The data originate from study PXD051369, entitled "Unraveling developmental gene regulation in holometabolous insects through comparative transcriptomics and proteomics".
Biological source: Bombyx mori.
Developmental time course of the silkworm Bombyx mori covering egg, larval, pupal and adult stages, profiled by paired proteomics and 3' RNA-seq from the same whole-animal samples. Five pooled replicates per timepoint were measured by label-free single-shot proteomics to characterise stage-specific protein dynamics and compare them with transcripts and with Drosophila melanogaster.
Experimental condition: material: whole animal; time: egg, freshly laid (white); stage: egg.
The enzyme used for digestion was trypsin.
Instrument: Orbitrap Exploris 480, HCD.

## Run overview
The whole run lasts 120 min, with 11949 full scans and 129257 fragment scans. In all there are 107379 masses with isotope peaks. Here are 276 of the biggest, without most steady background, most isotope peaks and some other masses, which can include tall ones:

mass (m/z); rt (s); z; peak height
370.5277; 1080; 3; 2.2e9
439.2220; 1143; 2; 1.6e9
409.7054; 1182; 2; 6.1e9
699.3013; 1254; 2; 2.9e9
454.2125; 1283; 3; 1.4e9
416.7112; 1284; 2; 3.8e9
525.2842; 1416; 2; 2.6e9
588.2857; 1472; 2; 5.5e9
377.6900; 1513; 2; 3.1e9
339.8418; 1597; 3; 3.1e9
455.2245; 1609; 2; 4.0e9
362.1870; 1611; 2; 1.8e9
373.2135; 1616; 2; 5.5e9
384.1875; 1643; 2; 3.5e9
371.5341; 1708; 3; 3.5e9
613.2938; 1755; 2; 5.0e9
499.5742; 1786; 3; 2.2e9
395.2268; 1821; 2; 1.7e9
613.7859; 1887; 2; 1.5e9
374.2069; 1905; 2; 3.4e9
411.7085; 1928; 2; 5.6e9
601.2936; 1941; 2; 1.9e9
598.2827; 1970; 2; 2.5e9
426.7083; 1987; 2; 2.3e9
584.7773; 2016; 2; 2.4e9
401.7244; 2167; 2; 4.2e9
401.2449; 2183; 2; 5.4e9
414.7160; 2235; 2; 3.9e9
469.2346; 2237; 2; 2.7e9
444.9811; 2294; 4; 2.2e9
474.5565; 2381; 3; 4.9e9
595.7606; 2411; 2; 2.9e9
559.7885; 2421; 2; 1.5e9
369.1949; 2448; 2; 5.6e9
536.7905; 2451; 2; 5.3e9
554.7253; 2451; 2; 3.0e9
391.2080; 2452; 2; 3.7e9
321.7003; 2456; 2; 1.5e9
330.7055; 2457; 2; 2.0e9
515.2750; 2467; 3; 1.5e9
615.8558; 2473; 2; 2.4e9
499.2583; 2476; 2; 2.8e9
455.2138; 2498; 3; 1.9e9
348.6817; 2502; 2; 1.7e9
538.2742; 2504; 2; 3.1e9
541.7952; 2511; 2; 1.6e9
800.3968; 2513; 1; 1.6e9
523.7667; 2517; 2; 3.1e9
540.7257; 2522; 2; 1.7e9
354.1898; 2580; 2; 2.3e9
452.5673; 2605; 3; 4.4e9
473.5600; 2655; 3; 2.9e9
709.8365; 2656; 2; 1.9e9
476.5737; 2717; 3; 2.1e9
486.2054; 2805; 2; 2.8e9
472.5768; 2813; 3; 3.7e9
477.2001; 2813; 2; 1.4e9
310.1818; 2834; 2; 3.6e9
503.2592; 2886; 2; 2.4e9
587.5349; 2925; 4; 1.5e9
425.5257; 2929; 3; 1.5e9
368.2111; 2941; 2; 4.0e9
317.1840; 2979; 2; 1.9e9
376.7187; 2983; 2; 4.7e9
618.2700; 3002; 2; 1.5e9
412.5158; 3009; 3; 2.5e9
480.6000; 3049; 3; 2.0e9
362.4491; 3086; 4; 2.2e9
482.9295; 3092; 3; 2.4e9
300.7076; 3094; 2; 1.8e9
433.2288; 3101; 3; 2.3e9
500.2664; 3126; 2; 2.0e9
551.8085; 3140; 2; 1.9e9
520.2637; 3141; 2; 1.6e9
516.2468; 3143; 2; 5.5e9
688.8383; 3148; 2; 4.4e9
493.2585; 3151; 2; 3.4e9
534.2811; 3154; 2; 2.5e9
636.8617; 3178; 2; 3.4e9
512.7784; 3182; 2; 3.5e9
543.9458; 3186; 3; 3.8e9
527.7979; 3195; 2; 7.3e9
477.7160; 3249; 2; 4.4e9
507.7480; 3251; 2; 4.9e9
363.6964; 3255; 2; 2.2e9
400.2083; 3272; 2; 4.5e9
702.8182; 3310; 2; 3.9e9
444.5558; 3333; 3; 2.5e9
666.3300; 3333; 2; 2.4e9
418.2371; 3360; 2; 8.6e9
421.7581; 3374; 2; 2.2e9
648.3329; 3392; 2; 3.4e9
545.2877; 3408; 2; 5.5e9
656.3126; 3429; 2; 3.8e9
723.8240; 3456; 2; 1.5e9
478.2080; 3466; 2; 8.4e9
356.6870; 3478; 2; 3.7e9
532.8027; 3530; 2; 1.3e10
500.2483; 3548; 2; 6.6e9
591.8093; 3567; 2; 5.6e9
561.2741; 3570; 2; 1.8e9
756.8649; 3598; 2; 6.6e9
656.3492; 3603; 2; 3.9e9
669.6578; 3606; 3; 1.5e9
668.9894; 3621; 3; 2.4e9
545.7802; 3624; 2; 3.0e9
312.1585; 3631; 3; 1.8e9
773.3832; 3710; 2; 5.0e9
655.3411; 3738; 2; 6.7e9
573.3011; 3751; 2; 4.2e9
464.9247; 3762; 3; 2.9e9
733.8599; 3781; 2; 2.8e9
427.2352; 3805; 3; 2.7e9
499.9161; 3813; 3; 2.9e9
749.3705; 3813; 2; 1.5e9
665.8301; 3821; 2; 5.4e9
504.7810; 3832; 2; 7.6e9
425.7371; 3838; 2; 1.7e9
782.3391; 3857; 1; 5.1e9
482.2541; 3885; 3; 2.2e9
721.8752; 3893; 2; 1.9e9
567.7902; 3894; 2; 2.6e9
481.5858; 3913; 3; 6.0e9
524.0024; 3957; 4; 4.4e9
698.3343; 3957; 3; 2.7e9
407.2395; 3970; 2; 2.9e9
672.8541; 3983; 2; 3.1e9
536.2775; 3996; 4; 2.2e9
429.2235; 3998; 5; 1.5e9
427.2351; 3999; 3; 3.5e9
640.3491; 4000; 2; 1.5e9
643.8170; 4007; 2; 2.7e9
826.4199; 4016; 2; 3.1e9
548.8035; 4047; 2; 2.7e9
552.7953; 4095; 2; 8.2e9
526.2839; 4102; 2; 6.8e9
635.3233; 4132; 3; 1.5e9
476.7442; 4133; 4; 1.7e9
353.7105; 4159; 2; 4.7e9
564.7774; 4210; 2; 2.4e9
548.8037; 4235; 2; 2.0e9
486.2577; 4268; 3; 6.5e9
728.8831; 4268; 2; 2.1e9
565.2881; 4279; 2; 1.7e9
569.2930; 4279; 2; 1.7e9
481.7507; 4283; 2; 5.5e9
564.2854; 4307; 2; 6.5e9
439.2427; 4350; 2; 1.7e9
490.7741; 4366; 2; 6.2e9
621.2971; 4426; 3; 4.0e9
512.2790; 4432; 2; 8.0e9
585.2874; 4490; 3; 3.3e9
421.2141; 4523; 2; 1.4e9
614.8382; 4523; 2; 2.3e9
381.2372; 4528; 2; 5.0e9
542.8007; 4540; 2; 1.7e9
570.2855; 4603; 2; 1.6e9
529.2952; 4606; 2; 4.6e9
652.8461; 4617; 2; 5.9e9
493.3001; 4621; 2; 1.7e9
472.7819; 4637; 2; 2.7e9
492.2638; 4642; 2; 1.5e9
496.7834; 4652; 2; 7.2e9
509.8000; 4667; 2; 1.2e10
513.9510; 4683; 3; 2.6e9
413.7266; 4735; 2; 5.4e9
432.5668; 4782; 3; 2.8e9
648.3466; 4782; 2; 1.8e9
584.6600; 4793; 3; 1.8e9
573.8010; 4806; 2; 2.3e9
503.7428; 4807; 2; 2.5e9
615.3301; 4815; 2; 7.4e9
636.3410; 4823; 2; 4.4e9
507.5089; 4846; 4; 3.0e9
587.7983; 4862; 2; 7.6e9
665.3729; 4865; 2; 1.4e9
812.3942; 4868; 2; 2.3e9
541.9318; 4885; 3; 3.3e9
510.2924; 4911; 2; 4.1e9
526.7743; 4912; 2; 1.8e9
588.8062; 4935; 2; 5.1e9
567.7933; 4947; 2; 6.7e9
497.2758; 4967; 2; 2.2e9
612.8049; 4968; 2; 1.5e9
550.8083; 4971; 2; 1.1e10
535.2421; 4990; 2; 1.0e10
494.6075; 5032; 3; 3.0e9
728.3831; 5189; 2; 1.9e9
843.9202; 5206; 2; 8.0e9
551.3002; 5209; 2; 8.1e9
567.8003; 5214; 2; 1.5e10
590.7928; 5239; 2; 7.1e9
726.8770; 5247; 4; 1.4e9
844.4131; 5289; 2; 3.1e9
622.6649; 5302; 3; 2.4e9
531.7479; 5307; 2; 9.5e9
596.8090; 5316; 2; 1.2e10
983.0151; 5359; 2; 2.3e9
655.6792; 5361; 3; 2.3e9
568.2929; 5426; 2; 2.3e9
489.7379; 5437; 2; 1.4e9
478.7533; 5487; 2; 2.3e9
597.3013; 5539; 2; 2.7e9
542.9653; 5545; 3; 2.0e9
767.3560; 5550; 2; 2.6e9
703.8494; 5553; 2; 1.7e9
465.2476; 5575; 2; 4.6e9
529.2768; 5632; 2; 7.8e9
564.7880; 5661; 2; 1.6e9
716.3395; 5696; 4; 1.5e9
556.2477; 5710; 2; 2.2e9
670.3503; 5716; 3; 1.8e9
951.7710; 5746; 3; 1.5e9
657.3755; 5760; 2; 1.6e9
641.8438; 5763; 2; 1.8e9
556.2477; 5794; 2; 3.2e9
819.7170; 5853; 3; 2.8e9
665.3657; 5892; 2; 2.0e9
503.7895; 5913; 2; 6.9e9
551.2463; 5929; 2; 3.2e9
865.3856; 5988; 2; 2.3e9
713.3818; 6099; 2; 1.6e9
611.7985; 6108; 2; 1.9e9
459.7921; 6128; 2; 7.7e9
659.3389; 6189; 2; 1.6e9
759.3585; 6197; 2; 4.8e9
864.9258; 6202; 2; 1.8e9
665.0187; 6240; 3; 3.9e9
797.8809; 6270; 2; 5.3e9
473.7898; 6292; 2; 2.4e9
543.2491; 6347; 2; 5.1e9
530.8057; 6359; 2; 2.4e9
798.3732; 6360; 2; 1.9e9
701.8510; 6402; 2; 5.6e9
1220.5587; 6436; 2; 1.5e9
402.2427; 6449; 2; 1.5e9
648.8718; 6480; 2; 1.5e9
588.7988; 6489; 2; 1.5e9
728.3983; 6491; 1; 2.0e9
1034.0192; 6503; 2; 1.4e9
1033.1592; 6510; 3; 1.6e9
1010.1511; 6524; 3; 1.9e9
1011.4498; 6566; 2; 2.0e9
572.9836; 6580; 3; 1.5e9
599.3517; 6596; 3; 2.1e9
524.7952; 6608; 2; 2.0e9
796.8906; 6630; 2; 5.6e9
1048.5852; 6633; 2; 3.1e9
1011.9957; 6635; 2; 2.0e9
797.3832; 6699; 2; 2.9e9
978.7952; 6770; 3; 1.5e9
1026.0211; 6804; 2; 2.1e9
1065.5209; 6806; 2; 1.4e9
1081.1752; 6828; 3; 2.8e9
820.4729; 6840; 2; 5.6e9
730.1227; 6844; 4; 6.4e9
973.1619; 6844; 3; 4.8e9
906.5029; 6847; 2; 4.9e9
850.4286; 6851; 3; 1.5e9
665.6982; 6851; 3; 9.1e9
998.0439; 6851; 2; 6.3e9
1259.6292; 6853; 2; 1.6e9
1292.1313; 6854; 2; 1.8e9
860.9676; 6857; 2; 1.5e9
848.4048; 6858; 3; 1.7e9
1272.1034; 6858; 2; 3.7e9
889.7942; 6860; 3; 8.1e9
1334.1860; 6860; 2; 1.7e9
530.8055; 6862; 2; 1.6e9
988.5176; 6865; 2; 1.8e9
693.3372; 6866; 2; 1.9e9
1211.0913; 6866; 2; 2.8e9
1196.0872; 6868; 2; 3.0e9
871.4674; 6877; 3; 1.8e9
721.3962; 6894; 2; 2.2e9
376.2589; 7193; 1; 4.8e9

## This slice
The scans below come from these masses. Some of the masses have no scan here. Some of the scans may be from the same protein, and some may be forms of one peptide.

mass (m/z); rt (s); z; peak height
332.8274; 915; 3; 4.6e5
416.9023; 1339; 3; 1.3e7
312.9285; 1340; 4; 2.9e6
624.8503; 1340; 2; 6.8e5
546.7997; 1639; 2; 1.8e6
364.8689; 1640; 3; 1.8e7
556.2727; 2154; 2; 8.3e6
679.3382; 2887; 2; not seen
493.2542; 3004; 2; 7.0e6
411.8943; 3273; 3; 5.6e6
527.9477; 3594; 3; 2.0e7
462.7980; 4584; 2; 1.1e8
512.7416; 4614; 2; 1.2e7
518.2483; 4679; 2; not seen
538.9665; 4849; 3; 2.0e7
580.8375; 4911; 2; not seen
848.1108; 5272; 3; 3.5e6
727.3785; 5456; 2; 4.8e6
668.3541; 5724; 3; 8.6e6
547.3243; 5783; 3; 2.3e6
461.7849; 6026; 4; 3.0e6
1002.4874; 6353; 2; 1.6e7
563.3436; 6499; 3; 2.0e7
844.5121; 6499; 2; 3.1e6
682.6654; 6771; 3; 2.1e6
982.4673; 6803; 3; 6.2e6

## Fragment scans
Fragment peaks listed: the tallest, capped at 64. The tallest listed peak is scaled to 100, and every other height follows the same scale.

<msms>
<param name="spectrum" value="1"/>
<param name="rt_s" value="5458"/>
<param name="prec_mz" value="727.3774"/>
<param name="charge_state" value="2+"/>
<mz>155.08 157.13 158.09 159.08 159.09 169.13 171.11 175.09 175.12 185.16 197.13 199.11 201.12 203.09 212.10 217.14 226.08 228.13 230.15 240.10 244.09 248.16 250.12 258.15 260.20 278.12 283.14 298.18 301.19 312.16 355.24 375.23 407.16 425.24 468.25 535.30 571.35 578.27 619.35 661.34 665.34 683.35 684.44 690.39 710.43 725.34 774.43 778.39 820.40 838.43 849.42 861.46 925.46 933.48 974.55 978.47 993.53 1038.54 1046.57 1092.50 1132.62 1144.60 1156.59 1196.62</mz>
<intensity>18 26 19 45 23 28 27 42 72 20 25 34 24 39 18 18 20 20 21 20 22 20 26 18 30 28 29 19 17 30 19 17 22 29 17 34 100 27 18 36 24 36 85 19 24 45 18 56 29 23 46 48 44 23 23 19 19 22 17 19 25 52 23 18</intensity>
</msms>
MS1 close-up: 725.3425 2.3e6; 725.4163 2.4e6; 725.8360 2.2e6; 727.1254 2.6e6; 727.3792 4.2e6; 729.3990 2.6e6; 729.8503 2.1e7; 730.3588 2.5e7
Annotation: 158.09 y1-NH3, 159.08 b2, 175.12 y1, 230.15 a3, 258.15 b3, 578.27 y5, 661.34 y6-CH4SO, 725.34 y6, 774.43 y7-CH4SO, 838.43 y7, 861.46 y8-CH4SO, 925.46 y8, 1038.54 y9, 1132.62 y11-CH4SO, 1196.62 y11
Putative peptide: TGVGTLSIFGAM[Oxidation]QR (0.99)
Probable co-eluting peptide: AMLSGPGQFAENEANEVNFR (3+), giving 203.09 b2, 535.30 y4, 778.39 y6, 849.42 y7, 978.47 y8

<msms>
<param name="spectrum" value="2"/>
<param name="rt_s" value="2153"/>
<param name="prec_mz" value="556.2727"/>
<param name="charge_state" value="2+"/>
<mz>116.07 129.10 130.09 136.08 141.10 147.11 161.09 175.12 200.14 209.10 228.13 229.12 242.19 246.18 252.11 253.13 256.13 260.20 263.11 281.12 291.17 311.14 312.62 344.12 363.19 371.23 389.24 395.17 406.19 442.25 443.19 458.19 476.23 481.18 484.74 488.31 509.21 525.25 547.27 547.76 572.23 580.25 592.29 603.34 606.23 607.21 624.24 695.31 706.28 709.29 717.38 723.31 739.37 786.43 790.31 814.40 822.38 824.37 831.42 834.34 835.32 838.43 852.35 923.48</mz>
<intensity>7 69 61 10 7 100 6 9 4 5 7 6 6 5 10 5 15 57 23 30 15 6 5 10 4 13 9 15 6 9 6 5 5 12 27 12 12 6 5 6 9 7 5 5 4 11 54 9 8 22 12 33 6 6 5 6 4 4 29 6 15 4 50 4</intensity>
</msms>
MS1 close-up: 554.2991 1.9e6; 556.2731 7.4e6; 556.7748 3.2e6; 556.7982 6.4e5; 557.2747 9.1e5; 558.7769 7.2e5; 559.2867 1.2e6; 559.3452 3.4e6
Annotation: 116.07 a1, 129.10 y1-H2O, 130.09 y1-NH3, 147.11 y1, 229.12 int(VE), 242.19 y2-H2O, 252.11 int(HN), 253.13 a2, 260.20 y2, 263.11 b2-H2O, 281.12 b2, 312.62 b5^2+, 344.12 int(NND), 371.23 y3-H2O, 389.24 y3, 395.17 b3, 443.19 int(NNDV), 458.19 int(NDVE), 476.23 y8-NH3^2+, 484.74 y8^2+, 488.31 y4, 509.21 b4, 547.27 prec-H2O^2+, 547.76 prec-NH3^2+, 606.23 b5-H2O, 607.21 b5-NH3, 624.24 b5, 695.31 a6, 706.28 b6-NH3, 717.38 y6, 723.31 b6, 814.40 y7-NH3, 831.42 y7, 834.34 b7-H2O, 835.32 b7-NH3, 852.35 b7
Putative peptide: [Acetyl]-THNNDVEIK (0.99)

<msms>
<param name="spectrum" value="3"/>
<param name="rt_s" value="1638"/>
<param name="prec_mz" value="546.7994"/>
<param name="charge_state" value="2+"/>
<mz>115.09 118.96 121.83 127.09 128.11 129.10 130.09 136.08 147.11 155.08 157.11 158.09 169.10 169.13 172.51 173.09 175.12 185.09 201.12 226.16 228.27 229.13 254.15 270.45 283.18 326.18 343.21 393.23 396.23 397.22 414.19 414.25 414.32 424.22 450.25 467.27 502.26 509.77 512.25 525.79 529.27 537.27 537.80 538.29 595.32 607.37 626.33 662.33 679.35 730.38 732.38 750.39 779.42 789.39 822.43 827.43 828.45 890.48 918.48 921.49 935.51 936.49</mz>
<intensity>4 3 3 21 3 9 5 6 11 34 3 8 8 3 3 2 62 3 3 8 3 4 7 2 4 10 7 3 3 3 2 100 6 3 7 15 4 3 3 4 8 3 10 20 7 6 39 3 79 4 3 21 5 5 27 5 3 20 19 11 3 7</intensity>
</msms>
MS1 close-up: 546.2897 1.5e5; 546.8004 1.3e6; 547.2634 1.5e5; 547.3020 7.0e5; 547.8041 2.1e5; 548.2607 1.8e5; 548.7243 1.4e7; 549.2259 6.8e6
Annotation: 127.09 a2, 155.08 b2, 157.11 y1-H2O, 158.09 y1-NH3, 169.10 int(AP), 175.12 y1, 226.16 a3, 229.13 y2-NH3, 254.15 b3, 326.18 y3-NH3, 343.21 y3, 396.23 y4-H2O, 397.22 y4-NH3, 414.25 y4, 424.22 b9^2+, 450.25 b5-NH3, 467.27 b5, 509.77 y10-NH3^2+, 512.25 y5-NH3, 537.80 prec-H2O^2+, 538.29 prec-NH3^2+, 626.33 y6, 662.33 b7-NH3, 679.35 b7, 732.38 b8-H2O, 750.39 b8, 822.43 y8-NH3, 890.48 a10, 918.48 b10, 921.49 y9-NH3
Putative peptide: GPVGRPDAPAR (0.99)

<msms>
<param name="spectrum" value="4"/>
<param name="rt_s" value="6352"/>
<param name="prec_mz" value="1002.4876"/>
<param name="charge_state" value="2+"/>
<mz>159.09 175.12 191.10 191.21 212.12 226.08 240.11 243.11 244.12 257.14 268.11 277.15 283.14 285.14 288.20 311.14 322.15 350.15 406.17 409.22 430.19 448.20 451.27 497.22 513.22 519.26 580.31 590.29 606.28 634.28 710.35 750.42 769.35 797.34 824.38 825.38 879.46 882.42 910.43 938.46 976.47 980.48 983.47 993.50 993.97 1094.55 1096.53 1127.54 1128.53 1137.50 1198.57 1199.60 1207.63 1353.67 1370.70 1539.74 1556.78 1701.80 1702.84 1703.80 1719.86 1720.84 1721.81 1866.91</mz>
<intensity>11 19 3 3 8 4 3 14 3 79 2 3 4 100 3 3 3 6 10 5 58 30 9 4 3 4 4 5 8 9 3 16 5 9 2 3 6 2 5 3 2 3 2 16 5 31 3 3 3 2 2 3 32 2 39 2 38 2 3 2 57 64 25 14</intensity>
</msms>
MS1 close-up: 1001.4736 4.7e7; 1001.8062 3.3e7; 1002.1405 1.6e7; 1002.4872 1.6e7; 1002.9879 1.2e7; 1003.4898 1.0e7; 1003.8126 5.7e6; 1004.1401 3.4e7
Annotation: 159.09 W immonium, 175.12 y1, 257.14 a2, 277.15 int(YL), 283.14 int(FY-CO), 285.14 b2, 288.20 y2, 311.14 int(FY), 350.15 int(YW), 430.19 b3-H2O, 448.20 b3, 451.27 y3, 497.22 int(FYW), 513.22 int(YWY), 580.31 y4, 606.28 a4, 634.28 b4, 750.42 y6, 769.35 a5, 797.34 b5, 879.46 y7, 910.43 b6, 976.47 y8-NH3, 993.50 y8, 993.97 prec-NH3^2+, 1094.55 y9, 1207.63 y10, 1353.67 y11-NH3, 1370.70 y11, 1539.74 y12-NH3, 1556.78 y12, 1719.86 y13, 1866.91 y14
Putative peptide: HFYWYLTNEGIEYLR (0.99)

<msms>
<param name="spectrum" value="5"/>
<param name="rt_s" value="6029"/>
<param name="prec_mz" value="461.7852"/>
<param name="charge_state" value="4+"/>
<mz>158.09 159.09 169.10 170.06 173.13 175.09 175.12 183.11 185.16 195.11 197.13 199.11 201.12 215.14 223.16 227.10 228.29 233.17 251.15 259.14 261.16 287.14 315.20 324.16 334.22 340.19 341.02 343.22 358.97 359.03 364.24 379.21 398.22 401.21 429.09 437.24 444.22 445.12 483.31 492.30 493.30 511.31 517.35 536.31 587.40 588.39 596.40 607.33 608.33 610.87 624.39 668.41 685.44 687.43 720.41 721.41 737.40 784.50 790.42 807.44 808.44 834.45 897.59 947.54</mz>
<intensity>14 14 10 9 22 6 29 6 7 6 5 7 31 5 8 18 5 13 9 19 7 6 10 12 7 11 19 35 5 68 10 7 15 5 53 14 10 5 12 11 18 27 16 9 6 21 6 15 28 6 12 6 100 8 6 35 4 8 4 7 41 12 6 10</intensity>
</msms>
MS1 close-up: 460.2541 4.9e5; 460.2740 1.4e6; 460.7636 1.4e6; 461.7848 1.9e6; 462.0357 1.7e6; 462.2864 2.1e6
Annotation: 158.09 y1-NH3, 175.12 y1, 233.17 a2, 261.16 b2, 324.16 int(PPE), 334.22 y6-H2O^2+, 340.19 int(PEI), 343.22 y6^2+, 364.24 int(LHL), 398.22 int(FLH), 437.24 int(LPPE), 483.31 a4, 493.30 b4-H2O, 511.31 b4, 517.35 y4, 536.31 int(PPEIV), 588.39 y5, 610.87 y11^2+, 624.39 b5, 668.41 y6-NH3, 685.44 y6, 784.50 y7, 897.59 y8, 947.54 b8
Putative peptide: IFLHLPPEIVPATLKR (0.99)

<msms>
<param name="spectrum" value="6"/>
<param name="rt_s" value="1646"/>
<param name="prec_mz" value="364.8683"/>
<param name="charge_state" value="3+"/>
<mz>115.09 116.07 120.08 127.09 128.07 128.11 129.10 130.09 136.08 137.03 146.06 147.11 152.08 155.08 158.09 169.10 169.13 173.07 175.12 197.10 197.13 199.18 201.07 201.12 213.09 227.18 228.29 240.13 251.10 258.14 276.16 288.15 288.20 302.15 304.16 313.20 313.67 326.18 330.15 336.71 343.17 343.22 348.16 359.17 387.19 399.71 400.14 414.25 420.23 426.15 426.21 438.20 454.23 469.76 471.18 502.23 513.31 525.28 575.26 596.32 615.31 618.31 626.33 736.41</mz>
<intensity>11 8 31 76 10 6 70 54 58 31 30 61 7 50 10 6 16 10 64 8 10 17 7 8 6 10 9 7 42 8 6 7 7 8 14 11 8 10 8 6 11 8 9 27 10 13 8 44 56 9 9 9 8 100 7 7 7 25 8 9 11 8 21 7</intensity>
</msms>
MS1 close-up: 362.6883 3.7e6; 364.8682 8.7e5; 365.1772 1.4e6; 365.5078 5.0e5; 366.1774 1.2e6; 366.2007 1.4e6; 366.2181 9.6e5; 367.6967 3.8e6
Same neutral mass as scan 3, at another charge and at about the same time. Recurring here: that scan's b2, y1, y4 and y6.
Annotation: 127.09 a2, 155.08 b2, 158.09 y1-NH3, 175.12 y1, 240.13 int(APA), 313.20 int(VGR), 313.67 y6^2+, 326.18 y3-NH3, 414.25 y4, 420.23 y8^2+, 426.21 int(GRPD), 469.76 y9^2+, 626.33 y6
Putative peptide: GPVGRPDAPAR (0.99)

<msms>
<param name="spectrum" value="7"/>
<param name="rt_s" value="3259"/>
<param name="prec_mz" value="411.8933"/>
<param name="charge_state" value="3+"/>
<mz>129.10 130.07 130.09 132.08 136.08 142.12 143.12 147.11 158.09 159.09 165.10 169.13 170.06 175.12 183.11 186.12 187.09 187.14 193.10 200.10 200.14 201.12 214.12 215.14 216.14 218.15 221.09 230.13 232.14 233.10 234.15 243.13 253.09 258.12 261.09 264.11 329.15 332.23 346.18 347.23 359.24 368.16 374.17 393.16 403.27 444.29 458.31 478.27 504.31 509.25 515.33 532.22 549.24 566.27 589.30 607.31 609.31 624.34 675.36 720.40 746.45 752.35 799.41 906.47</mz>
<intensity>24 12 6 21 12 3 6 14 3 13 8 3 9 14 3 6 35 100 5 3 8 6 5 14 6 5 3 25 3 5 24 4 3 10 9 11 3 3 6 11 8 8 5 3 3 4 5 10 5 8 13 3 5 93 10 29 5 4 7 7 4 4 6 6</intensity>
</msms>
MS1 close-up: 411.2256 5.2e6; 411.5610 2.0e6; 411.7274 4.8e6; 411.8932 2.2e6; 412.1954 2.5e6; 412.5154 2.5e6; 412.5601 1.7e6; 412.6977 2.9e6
Annotation: none
Putative peptide: no peptide assigned

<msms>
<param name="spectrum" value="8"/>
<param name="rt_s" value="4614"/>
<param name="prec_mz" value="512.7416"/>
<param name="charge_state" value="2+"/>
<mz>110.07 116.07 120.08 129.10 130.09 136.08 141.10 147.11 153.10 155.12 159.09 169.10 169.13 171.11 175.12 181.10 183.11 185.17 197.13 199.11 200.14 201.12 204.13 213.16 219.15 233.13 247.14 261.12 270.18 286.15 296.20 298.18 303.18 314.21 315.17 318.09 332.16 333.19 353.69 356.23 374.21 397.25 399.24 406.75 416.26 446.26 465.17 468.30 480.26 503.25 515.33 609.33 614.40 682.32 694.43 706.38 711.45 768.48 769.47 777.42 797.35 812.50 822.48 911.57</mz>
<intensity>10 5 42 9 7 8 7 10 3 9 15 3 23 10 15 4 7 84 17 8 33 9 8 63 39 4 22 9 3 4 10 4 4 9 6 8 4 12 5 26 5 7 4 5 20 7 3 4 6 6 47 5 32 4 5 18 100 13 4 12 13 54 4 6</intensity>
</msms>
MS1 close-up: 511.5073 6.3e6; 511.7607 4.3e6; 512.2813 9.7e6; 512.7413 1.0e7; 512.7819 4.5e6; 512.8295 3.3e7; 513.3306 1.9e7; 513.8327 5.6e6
Annotation: 120.08 F immonium, 129.10 y1-H2O, 130.09 y1-NH3, 147.11 y1, 159.09 W immonium, 200.14 a2, 315.17 a3, 333.19 y2, 480.26 y3, 682.32 y5, 797.35 y6
Putative peptide: NIDSDFWK (0.99)
Probable co-eluting peptide: LVTPVVLQR (2+), giving 175.12 y1, 213.16 b2, 303.18 y2, 314.21 b3, 416.26 y3, 515.33 y4, 614.40 y5, 711.45 y6, 812.50 y7, 911.57 y8

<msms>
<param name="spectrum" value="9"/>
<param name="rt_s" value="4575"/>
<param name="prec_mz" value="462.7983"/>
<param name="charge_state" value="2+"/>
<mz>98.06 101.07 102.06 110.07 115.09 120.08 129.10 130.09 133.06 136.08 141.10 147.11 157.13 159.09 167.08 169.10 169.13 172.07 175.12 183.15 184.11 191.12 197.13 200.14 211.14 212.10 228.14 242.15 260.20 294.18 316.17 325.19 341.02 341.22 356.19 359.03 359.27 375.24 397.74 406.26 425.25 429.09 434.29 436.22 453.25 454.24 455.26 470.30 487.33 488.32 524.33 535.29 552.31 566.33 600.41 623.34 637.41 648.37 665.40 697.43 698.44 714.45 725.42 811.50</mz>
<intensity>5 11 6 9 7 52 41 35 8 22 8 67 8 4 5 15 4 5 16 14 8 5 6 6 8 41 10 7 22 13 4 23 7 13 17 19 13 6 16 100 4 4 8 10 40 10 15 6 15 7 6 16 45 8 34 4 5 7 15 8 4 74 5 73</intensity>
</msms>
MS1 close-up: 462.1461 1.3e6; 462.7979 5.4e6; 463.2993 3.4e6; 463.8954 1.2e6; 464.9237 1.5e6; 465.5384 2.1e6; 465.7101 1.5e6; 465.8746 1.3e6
Annotation: 101.07 Q immonium, 129.10 y1-H2O, 130.09 y1-NH3, 147.11 y1, 183.15 a2, 184.11 int(PN-CO), 200.14 int(NL-CO), 211.14 b2, 212.10 int(PN), 228.14 int(NL), 242.15 int(LQ), 260.20 y2, 325.19 b3, 341.22 int(LQV), 356.19 int(NLQ), 359.27 y3, 397.74 y7-NH3^2+, 406.26 y7^2+, 453.25 int(PNLQ), 455.26 int(NLQV), 470.30 y4-NH3, 487.33 y4, 552.31 int(PNLQV), 566.33 b5, 600.41 y5, 637.41 a6, 648.37 b6-NH3, 665.40 b6, 697.43 y6-NH3, 714.45 y6, 811.50 y7
Putative peptide: IPNLQVIK (0.99)

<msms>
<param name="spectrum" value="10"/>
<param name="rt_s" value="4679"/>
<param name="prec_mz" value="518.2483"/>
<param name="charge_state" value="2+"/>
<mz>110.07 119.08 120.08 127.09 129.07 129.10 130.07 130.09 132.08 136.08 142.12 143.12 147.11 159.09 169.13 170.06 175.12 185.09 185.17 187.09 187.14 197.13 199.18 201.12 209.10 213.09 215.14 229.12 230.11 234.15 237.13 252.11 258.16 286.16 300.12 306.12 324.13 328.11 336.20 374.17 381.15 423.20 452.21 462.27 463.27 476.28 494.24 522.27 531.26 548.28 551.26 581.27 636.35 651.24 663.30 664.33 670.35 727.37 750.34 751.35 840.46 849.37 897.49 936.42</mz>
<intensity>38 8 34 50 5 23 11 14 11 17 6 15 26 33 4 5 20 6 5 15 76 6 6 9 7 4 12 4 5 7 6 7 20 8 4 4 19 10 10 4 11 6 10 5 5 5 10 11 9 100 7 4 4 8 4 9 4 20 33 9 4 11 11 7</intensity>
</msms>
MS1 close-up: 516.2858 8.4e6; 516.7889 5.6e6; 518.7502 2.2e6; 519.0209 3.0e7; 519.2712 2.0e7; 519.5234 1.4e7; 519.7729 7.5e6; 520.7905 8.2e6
Annotation: 120.08 F immonium, 159.09 W immonium, 175.12 y1, 258.16 a2, 286.16 b2, 300.12 int(SDP), 374.17 int(PFE), 531.26 y4-NH3, 548.28 y4, 663.30 y5, 750.34 y6, 936.42 y7
Putative peptide: VWSDPFER (0.99)

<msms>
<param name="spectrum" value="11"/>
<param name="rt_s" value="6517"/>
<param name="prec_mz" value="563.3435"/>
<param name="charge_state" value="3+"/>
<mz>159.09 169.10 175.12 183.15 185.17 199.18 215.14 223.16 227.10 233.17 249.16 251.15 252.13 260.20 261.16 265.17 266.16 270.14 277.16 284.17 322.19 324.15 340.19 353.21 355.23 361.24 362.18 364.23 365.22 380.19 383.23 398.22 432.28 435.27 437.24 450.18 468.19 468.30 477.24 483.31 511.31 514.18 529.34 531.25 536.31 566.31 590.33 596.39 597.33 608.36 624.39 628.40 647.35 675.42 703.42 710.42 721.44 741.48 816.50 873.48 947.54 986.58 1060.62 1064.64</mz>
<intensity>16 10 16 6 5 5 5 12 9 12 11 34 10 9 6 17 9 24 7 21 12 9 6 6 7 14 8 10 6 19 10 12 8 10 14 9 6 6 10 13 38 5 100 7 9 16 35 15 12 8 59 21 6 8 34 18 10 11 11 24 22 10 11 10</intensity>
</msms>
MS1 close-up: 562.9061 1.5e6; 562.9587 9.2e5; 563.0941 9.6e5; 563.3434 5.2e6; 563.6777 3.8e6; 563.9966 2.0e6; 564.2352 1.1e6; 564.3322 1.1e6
Against scan 5, the neutral mass is about 156.10 Da lighter. Shared peaks include that scan's b2, b4, b5 and b8. Moved by the same mass, divided by the ion's charge: that scan's y4 to 361.24 (y3 here), y5 to 432.28 (y4 here), y6 to 529.34 (y5 here), y6^2+ to 265.17 (y5^2+ here), y7 to 628.40 (y6 here).
Annotation: 169.10 int(PA), 215.14 int(TL), 223.16 int(LH-CO), 227.10 int(PE), 233.17 a2, 251.15 int(LH), 252.13 int(PAT-H2O), 260.20 y2, 261.16 b2, 265.17 y5^2+, 270.14 int(PAT), 340.19 int(PEI), 361.24 y3, 364.23 int(LHL), 383.23 int(PATL), 398.22 int(FLH), 432.28 y4, 437.24 int(LPPE), 483.31 a4, 511.31 b4, 529.34 y5, 536.31 int(PPEIV), 596.39 a5, 624.39 b5, 628.40 y6, 721.44 b6, 741.48 y7, 947.54 b8, 1060.62 b9, 1064.64 y10
Putative peptide: IFLHLPPEIVPATLK (0.99)

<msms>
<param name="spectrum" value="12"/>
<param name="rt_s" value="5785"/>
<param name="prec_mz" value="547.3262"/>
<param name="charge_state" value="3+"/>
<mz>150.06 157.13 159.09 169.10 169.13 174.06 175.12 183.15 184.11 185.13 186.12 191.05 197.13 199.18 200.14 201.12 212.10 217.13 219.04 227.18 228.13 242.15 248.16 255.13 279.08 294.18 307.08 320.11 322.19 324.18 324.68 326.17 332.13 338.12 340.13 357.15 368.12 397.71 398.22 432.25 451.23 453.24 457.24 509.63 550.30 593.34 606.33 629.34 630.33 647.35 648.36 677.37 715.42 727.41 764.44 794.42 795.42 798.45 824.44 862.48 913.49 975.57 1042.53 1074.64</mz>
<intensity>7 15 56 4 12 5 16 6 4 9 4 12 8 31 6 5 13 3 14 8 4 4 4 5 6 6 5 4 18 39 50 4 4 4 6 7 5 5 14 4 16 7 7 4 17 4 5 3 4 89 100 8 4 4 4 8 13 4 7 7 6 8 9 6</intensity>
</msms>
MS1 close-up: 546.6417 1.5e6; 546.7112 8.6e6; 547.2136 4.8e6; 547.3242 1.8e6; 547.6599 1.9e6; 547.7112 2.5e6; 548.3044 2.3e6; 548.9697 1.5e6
Annotation: 183.15 a2, 509.63 y13^3+, 593.34 y10-NH3^2+, 606.33 y5, 677.37 y6, 715.42 y12^2+, 862.48 y7, 975.57 y8, 1074.64 y9
Putative peptide: IPNLQVIK[Carbamidomethyl]AMQSLK (0.40)

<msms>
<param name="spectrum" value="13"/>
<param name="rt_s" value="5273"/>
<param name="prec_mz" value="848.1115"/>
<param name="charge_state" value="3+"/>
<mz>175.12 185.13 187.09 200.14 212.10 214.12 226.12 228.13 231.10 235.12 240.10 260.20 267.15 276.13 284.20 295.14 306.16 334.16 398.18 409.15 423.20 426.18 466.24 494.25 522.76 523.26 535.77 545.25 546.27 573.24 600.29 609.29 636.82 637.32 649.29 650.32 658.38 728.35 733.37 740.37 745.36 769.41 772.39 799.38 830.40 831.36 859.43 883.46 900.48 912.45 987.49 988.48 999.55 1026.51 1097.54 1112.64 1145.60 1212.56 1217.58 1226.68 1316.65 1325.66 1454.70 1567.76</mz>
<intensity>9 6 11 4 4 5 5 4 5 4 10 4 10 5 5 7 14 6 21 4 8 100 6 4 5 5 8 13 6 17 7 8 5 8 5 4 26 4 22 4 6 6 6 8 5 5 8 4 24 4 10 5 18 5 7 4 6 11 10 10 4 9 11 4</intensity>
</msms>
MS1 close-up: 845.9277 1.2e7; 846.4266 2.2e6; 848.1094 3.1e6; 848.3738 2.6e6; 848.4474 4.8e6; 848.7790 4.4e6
Annotation: 212.10 b4^2+, 260.20 y2, 423.20 b4, 494.25 b9^2+, 535.77 b10-H2O^2+, 600.29 b11-H2O^2+, 609.29 b11^2+, 649.29 b6, 650.32 b12-NH3^2+, 658.38 y6, 728.35 b7-H2O, 769.41 y7-NH3, 772.39 b14^2+, 859.43 b8, 883.46 y8-NH3, 900.48 y8, 987.49 b9, 999.55 y9, 1026.51 b19-NH3^2+, 1112.64 y10, 1217.58 b11, 1226.68 y11, 1316.65 b12
Putative peptide: TSPHPEPLQTEVNLVNQPSDVLK (0.99)
Probable co-eluting peptide: KLEIDANLAFDQYR (2+), giving 175.12 y1, 466.24 y3, 799.38 y6, 1097.54 y9, 1212.56 y10, 1454.70 y12

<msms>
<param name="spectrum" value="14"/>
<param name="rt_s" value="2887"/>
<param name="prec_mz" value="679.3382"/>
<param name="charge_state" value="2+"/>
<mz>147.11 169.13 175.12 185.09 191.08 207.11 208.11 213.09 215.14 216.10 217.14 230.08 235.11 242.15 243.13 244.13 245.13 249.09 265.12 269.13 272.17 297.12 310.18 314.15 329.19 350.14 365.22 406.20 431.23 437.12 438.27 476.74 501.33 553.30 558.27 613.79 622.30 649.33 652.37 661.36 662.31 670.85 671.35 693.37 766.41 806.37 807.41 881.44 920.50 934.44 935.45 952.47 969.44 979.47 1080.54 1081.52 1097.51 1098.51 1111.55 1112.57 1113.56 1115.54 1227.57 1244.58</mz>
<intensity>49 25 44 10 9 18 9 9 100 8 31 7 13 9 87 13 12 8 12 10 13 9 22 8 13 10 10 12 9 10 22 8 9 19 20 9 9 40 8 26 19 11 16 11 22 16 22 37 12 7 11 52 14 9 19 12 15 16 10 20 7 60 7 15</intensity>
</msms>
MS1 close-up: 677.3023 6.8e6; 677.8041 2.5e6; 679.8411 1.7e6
Annotation: 147.11 y1, 207.11 int(YA-CO), 215.14 a2, 230.08 int(DN), 235.11 int(YA), 243.13 b2, 244.13 int(DK), 310.18 y2, 350.14 int(YAD), 406.20 b3, 438.27 y3, 476.74 y8^2+, 553.30 y4, 558.27 y9^2+, 613.79 y10-H2O^2+, 652.37 y5, 766.41 y6, 881.44 y7, 935.45 y8-NH3, 952.47 y8, 1098.51 y9-NH3, 1115.54 y9, 1244.58 y10
Putative peptide: LEYADNVDKYK (0.99)

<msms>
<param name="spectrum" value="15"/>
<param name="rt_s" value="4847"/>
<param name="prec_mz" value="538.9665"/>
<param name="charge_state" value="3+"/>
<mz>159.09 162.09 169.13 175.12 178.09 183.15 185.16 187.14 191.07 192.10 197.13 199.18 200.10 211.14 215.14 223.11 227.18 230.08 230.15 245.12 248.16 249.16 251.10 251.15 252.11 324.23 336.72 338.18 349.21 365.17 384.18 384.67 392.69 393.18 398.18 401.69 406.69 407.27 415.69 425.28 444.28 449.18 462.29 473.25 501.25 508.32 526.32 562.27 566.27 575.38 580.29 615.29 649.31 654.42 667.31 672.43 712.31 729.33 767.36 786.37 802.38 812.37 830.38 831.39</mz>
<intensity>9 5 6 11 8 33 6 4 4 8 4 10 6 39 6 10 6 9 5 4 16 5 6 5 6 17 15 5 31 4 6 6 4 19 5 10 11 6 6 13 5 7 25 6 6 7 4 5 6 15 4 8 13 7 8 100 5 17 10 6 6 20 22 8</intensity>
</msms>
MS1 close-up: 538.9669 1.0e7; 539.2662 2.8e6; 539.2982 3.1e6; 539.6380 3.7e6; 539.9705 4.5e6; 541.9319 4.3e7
Annotation: 183.15 int(LP-CO), 187.14 int(TL-CO), 197.13 int(TL-H2O), 199.18 int(LL-CO), 211.14 int(LP), 215.14 int(TL), 223.11 a2, 227.18 int(LL), 230.15 y2-H2O, 248.16 y2, 251.10 b2, 251.15 int(LH), 252.11 int(HN), 324.23 int(LPL), 336.72 y6^2+, 338.18 int(SLH), 349.21 y3, 365.17 b6^2+, 406.69 b7-H2O^2+, 415.69 b7^2+, 425.28 int(TLPL), 444.28 y4-H2O, 462.29 y4, 473.25 a4, 501.25 b4, 526.32 int(PLLTT), 575.38 y5, 615.29 b5, 654.42 y6-H2O, 672.43 y6, 712.31 b6-NH3, 729.33 b6, 812.37 b7-H2O, 830.38 b7
Putative peptide: YSLHNNTLPLLTTK (0.99)

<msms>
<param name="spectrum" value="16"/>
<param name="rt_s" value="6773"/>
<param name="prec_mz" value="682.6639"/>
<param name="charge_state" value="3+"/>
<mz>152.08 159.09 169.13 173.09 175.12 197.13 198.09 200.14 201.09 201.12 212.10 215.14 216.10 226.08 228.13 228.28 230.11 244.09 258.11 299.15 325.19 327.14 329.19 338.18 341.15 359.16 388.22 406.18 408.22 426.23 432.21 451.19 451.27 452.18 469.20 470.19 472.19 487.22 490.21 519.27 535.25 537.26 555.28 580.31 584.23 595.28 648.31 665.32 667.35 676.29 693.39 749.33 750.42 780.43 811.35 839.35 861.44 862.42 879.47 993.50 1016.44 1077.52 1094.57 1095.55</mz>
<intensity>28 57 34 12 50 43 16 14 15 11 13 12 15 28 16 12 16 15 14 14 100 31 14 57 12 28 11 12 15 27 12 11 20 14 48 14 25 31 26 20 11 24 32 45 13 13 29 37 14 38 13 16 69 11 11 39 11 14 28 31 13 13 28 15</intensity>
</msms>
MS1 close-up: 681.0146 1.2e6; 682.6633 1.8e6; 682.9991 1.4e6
Against scan 4, this peptide measures about 42.01 Da heavier. Shared peaks include scan 4's y1, y3, y4, y6, y7 and y8. Moved by the same mass: scan 4's b2 to 327.14, b3 to 490.21, b4 to 676.29, b5 to 839.35.
Annotation: 152.08 a1, 159.09 W immonium, 175.12 y1, 299.15 a2, 327.14 b2, 451.27 y3, 472.19 b3-H2O, 490.21 b3, 580.31 y4, 676.29 b4, 693.39 y5, 750.42 y6, 839.35 b5, 861.44 y7-H2O, 879.47 y7, 993.50 y8, 1077.52 y9-NH3
Putative peptide: [Acetyl]-HFYWYLTNEGIEYLR (0.85)

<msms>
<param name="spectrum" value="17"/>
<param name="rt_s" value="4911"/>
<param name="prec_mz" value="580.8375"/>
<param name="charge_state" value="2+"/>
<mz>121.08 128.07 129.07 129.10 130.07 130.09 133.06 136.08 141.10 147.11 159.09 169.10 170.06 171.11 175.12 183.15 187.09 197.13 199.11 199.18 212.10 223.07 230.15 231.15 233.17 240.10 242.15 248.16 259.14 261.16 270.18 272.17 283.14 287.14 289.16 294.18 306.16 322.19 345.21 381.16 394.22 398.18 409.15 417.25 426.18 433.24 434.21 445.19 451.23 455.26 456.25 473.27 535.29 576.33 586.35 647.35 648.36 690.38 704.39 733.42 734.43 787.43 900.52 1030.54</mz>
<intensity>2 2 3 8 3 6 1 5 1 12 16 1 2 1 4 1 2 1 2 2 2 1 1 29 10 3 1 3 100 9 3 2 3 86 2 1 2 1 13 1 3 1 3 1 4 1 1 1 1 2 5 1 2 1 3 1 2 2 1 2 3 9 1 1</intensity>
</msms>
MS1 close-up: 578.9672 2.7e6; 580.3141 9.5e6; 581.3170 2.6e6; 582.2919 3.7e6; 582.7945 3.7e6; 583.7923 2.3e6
Annotation: 129.10 y1-H2O, 130.09 y1-NH3, 147.11 y1, 230.15 y2-H2O, 233.17 a2, 248.16 y2, 261.16 b2, 394.22 y8^2+, 576.33 y6, 690.38 y7, 787.43 y8, 900.52 y9
Putative peptide: FLIPNASVATK (0.90)

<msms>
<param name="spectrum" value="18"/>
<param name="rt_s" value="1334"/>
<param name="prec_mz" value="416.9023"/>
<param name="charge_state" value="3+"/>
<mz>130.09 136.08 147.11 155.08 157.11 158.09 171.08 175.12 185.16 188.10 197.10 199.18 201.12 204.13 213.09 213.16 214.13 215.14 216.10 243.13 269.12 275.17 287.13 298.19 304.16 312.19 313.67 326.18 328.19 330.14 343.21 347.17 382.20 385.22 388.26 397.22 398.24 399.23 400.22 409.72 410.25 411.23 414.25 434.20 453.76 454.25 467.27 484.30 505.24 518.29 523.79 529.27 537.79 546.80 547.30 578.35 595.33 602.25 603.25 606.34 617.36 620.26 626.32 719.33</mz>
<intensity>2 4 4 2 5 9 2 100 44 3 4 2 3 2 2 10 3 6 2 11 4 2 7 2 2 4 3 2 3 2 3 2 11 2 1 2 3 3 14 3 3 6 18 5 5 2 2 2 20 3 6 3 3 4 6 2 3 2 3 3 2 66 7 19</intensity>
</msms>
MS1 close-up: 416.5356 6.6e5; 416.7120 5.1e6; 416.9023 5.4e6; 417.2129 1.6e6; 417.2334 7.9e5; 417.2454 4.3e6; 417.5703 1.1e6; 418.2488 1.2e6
Against scan 3, this peptide measures about 156.10 Da heavier. Recurring here: that scan's y1, y3, y4 and y6. Moved by the same mass: that scan's b3 to 410.25 (b4 here).
Annotation: 157.11 y1-H2O, 158.09 y1-NH3, 175.12 y1, 197.10 b2-NH3, 214.13 b2, 312.19 b6^2+, 313.67 y6^2+, 326.18 y3-NH3, 343.21 y3, 397.22 y4-NH3, 409.72 b8-NH3^2+, 410.25 b4, 411.23 prec-NH3^3+, 414.25 y4, 453.76 b9^2+, 467.27 b5, 518.29 y10^2+, 529.27 y5, 537.79 b11^2+, 546.80 y11^2+, 606.34 b6-NH3, 626.32 y6
Putative peptide: RGPVGRPDAPAR (0.99)
Probable co-eluting peptide: IVDASGDR (2+), giving 213.16 b2, 328.19 b3, 347.17 y3, 434.20 y4, 505.24 y5, 620.26 y6, 719.33 y7

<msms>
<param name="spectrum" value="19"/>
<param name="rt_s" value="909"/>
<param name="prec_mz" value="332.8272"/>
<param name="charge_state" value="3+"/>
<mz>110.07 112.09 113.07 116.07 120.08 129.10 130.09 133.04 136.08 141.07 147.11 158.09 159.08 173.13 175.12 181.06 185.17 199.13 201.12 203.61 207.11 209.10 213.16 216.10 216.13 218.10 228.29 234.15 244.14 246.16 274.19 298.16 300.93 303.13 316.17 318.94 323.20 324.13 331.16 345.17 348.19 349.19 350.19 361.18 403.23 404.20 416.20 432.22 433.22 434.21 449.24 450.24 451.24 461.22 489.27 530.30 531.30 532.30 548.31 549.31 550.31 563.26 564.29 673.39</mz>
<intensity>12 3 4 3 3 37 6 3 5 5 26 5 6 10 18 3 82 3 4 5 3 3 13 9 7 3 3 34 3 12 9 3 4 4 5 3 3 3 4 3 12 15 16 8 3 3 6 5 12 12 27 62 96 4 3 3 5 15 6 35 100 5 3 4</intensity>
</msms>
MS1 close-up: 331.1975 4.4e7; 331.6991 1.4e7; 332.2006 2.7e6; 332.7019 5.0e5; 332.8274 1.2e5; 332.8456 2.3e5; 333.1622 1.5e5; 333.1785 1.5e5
Annotation: none
Putative peptide: none found

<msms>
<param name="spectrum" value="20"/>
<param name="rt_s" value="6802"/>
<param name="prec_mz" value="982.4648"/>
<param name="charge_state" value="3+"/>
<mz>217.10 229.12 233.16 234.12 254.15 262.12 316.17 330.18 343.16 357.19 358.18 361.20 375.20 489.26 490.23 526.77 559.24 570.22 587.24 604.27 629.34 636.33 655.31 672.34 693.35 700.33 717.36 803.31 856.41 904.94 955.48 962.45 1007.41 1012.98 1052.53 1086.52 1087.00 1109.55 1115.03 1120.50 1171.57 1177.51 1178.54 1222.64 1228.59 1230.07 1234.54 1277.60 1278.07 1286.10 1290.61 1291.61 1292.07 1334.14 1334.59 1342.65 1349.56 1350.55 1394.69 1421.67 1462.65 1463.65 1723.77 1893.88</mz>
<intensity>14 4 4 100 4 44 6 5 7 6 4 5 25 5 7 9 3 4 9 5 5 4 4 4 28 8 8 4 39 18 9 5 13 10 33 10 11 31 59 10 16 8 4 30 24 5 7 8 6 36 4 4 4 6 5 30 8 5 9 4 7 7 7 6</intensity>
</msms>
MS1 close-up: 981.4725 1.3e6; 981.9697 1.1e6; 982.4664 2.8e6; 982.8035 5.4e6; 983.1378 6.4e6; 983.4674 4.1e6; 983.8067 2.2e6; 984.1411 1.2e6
Annotation: 229.12 int(LD), 234.12 a2, 254.15 int(GPV), 262.12 b2, 343.16 int(LDN), 357.19 b3-H2O, 358.18 b3-NH3, 361.20 y2, 375.20 b3, 489.26 y3, 490.23 b4, 526.77 y8^2+, 587.24 b5-NH3, 604.27 b5, 636.33 y4, 693.35 y5, 700.33 b6-NH3, 717.36 b6, 856.41 y6, 904.94 y15^2+, 955.48 y7, 962.45 y16^2+, 1012.98 y17^2+, 1052.53 y8, 1086.52 y18^2+, 1109.55 y9, 1115.03 y19^2+, 1120.50 b10-NH3, 1171.57 y20^2+, 1222.64 y10, 1228.59 y21^2+, 1277.60 y22-NH3^2+, 1286.10 y22^2+, 1334.14 y23-NH3^2+, 1342.65 y23^2+, 1394.69 y12, 1723.77 b15, 1893.88 b17
Putative peptide: NFLDNLGFTDREEGDLGPVYGFQWR (0.99)

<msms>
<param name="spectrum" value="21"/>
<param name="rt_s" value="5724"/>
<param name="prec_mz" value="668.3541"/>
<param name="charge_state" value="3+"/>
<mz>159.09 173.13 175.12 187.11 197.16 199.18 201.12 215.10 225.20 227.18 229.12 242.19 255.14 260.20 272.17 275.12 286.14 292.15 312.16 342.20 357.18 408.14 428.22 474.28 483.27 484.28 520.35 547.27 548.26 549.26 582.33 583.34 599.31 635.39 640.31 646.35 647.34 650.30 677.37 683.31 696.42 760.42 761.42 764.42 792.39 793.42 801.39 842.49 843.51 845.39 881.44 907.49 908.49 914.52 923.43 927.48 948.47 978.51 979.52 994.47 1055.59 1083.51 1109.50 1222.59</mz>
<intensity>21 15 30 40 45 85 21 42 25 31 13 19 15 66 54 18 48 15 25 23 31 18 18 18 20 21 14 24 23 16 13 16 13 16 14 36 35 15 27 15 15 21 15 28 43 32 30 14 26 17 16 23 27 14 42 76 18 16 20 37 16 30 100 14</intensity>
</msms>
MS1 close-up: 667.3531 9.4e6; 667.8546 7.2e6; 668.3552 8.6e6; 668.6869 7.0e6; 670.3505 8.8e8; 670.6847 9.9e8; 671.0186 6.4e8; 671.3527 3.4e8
Annotation: 242.19 b2, 260.20 y2, 520.35 y4, 635.39 y5, 764.42 y6, 801.39 b7, 881.44 y14^2+, 927.48 y7, 948.47 b8, 1055.59 y8, 1222.59 b10-NH3
Putative peptide: KIESIDDFKYEDFIIK (0.99)

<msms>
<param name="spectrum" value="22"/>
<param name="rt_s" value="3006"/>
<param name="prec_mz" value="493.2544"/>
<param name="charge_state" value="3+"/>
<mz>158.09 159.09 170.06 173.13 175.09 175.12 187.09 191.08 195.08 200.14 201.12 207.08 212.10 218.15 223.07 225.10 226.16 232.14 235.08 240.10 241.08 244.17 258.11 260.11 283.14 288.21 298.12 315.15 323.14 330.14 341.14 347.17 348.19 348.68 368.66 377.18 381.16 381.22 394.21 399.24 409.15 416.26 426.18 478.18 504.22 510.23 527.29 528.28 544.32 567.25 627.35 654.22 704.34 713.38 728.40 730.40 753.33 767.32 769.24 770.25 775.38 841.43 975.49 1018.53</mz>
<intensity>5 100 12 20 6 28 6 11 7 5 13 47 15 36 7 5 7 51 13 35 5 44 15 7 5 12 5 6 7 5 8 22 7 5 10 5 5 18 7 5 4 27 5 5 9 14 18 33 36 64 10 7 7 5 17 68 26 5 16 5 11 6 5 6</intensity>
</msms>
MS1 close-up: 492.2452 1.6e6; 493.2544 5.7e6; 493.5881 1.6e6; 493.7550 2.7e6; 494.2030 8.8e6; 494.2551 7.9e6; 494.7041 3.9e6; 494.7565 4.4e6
Annotation: none
Putative peptide: unidentified

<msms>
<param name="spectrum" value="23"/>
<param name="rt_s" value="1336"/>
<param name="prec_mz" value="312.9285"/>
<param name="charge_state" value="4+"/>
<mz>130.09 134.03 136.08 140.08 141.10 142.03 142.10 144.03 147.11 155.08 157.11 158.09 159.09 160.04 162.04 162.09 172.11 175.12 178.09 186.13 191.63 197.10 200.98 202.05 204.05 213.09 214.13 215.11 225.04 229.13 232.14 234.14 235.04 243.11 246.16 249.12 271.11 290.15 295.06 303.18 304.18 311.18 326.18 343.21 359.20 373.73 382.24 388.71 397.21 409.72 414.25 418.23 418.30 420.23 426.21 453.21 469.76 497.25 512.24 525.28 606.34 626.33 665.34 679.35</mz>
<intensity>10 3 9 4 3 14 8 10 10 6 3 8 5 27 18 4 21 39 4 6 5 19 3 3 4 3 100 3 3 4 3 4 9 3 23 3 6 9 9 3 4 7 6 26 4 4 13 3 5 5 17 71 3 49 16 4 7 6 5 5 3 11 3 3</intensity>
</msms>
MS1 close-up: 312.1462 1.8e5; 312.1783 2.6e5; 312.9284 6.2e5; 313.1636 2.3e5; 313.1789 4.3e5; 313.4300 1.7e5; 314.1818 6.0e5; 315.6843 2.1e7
Same neutral mass as scan 18, at another charge and at about the same time. The peaks in common include that scan's b2, y1, y3, y4 and y6.
Annotation: 155.08 int(GP), 157.11 y1-H2O, 158.09 y1-NH3, 172.11 y3^2+, 175.12 y1, 186.13 a2, 197.10 b2-NH3, 213.09 int(PD), 214.13 b2, 229.13 y2-NH3, 246.16 y2, 311.18 b3, 326.18 y3-NH3, 343.21 y3, 409.72 b8-NH3^2+, 414.25 y4, 418.23 b8^2+, 420.23 y8^2+, 426.21 int(GRPD), 469.76 y9^2+, 606.34 b6-NH3, 626.33 y6
Putative peptide: RGPVGRPDAPAR (0.99)

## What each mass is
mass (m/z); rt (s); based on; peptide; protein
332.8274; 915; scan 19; unlabelled; -
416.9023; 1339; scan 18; RGPVGRPDAPAR; RpS10
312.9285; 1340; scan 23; RGPVGRPDAPAR; RpS10
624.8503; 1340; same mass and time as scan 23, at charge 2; RGPVGRPDAPAR; RpS10
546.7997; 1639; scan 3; GPVGRPDAPAR; RpS10
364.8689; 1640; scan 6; GPVGRPDAPAR; RpS10
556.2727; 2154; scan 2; [Acetyl]-THNNDVEIK; Thymidylate synthase (Q2F5K5)
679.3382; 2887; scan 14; LEYADNVDKYK; RNA transcription, translation and transport factor protein (A0A8R1WPY2)
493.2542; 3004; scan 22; unlabelled; -
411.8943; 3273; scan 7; unlabelled; -
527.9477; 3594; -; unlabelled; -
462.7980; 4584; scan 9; IPNLQVIK; RpS10
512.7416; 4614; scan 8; NIDSDFWK; RNA transcription, translation and transport factor protein (A0A8R1WPY2)
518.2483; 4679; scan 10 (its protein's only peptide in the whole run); VWSDPFER; Small integral membrane protein 20 (A0A8R2AFU9) (rests on one peptide)
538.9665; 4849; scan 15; YSLHNNTLPLLTTK; Thymidylate synthase (Q2F5K5)
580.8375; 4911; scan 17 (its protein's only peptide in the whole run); FLIPNASVATK; TBC1 domain family member 23 (A0A8R2LZN6) (rests on one peptide)
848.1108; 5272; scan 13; TSPHPEPLQTEVNLVNQPSDVLK; RNA transcription, translation and transport factor protein (A0A8R1WPY2)
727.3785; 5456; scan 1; TGVGTLSIFGAM[Oxidation]QR; Thymidylate synthase (Q2F5K5)
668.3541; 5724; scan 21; KIESIDDFKYEDFIIK; Thymidylate synthase (Q2F5K5)
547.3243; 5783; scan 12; IPNLQVIK[Carbamidomethyl]AMQSLK (only a guess); RpS10, if the peptide is right
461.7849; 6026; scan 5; IFLHLPPEIVPATLKR; RpS10
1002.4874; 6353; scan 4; HFYWYLTNEGIEYLR; RpS10
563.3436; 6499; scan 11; IFLHLPPEIVPATLK; RpS10
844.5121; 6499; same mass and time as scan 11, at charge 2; IFLHLPPEIVPATLK; RpS10
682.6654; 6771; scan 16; [Acetyl]-HFYWYLTNEGIEYLR; RpS10
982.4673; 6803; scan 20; NFLDNLGFTDREEGDLGPVYGFQWR; Thymidylate synthase (Q2F5K5)

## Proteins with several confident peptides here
- Scans 1, 2, 15, 20 and 21: 5 peptides of Thymidylate synthase (692978, Q2F5K5). These scans cover residues 2-10, 35-62, 101-125 and 269-284 of its 298 residues.
- Scans 3, 4, 5, 6, 9, 11, 16, 18 and 23: 6 peptides of Ribosomal protein S10 (RpS10, Q5UAN4). These scans cover residues 38-45, 64-94 and 103-114 of its 160 residues. Scan 12 may belong here too.
- Scans 8, 13 and 14: 3 peptides of RNA transcription, translation and transport factor protein (A0A8R1WPY2). These scans cover residues 53-60, 93-103 and 164-186 of its 225 residues.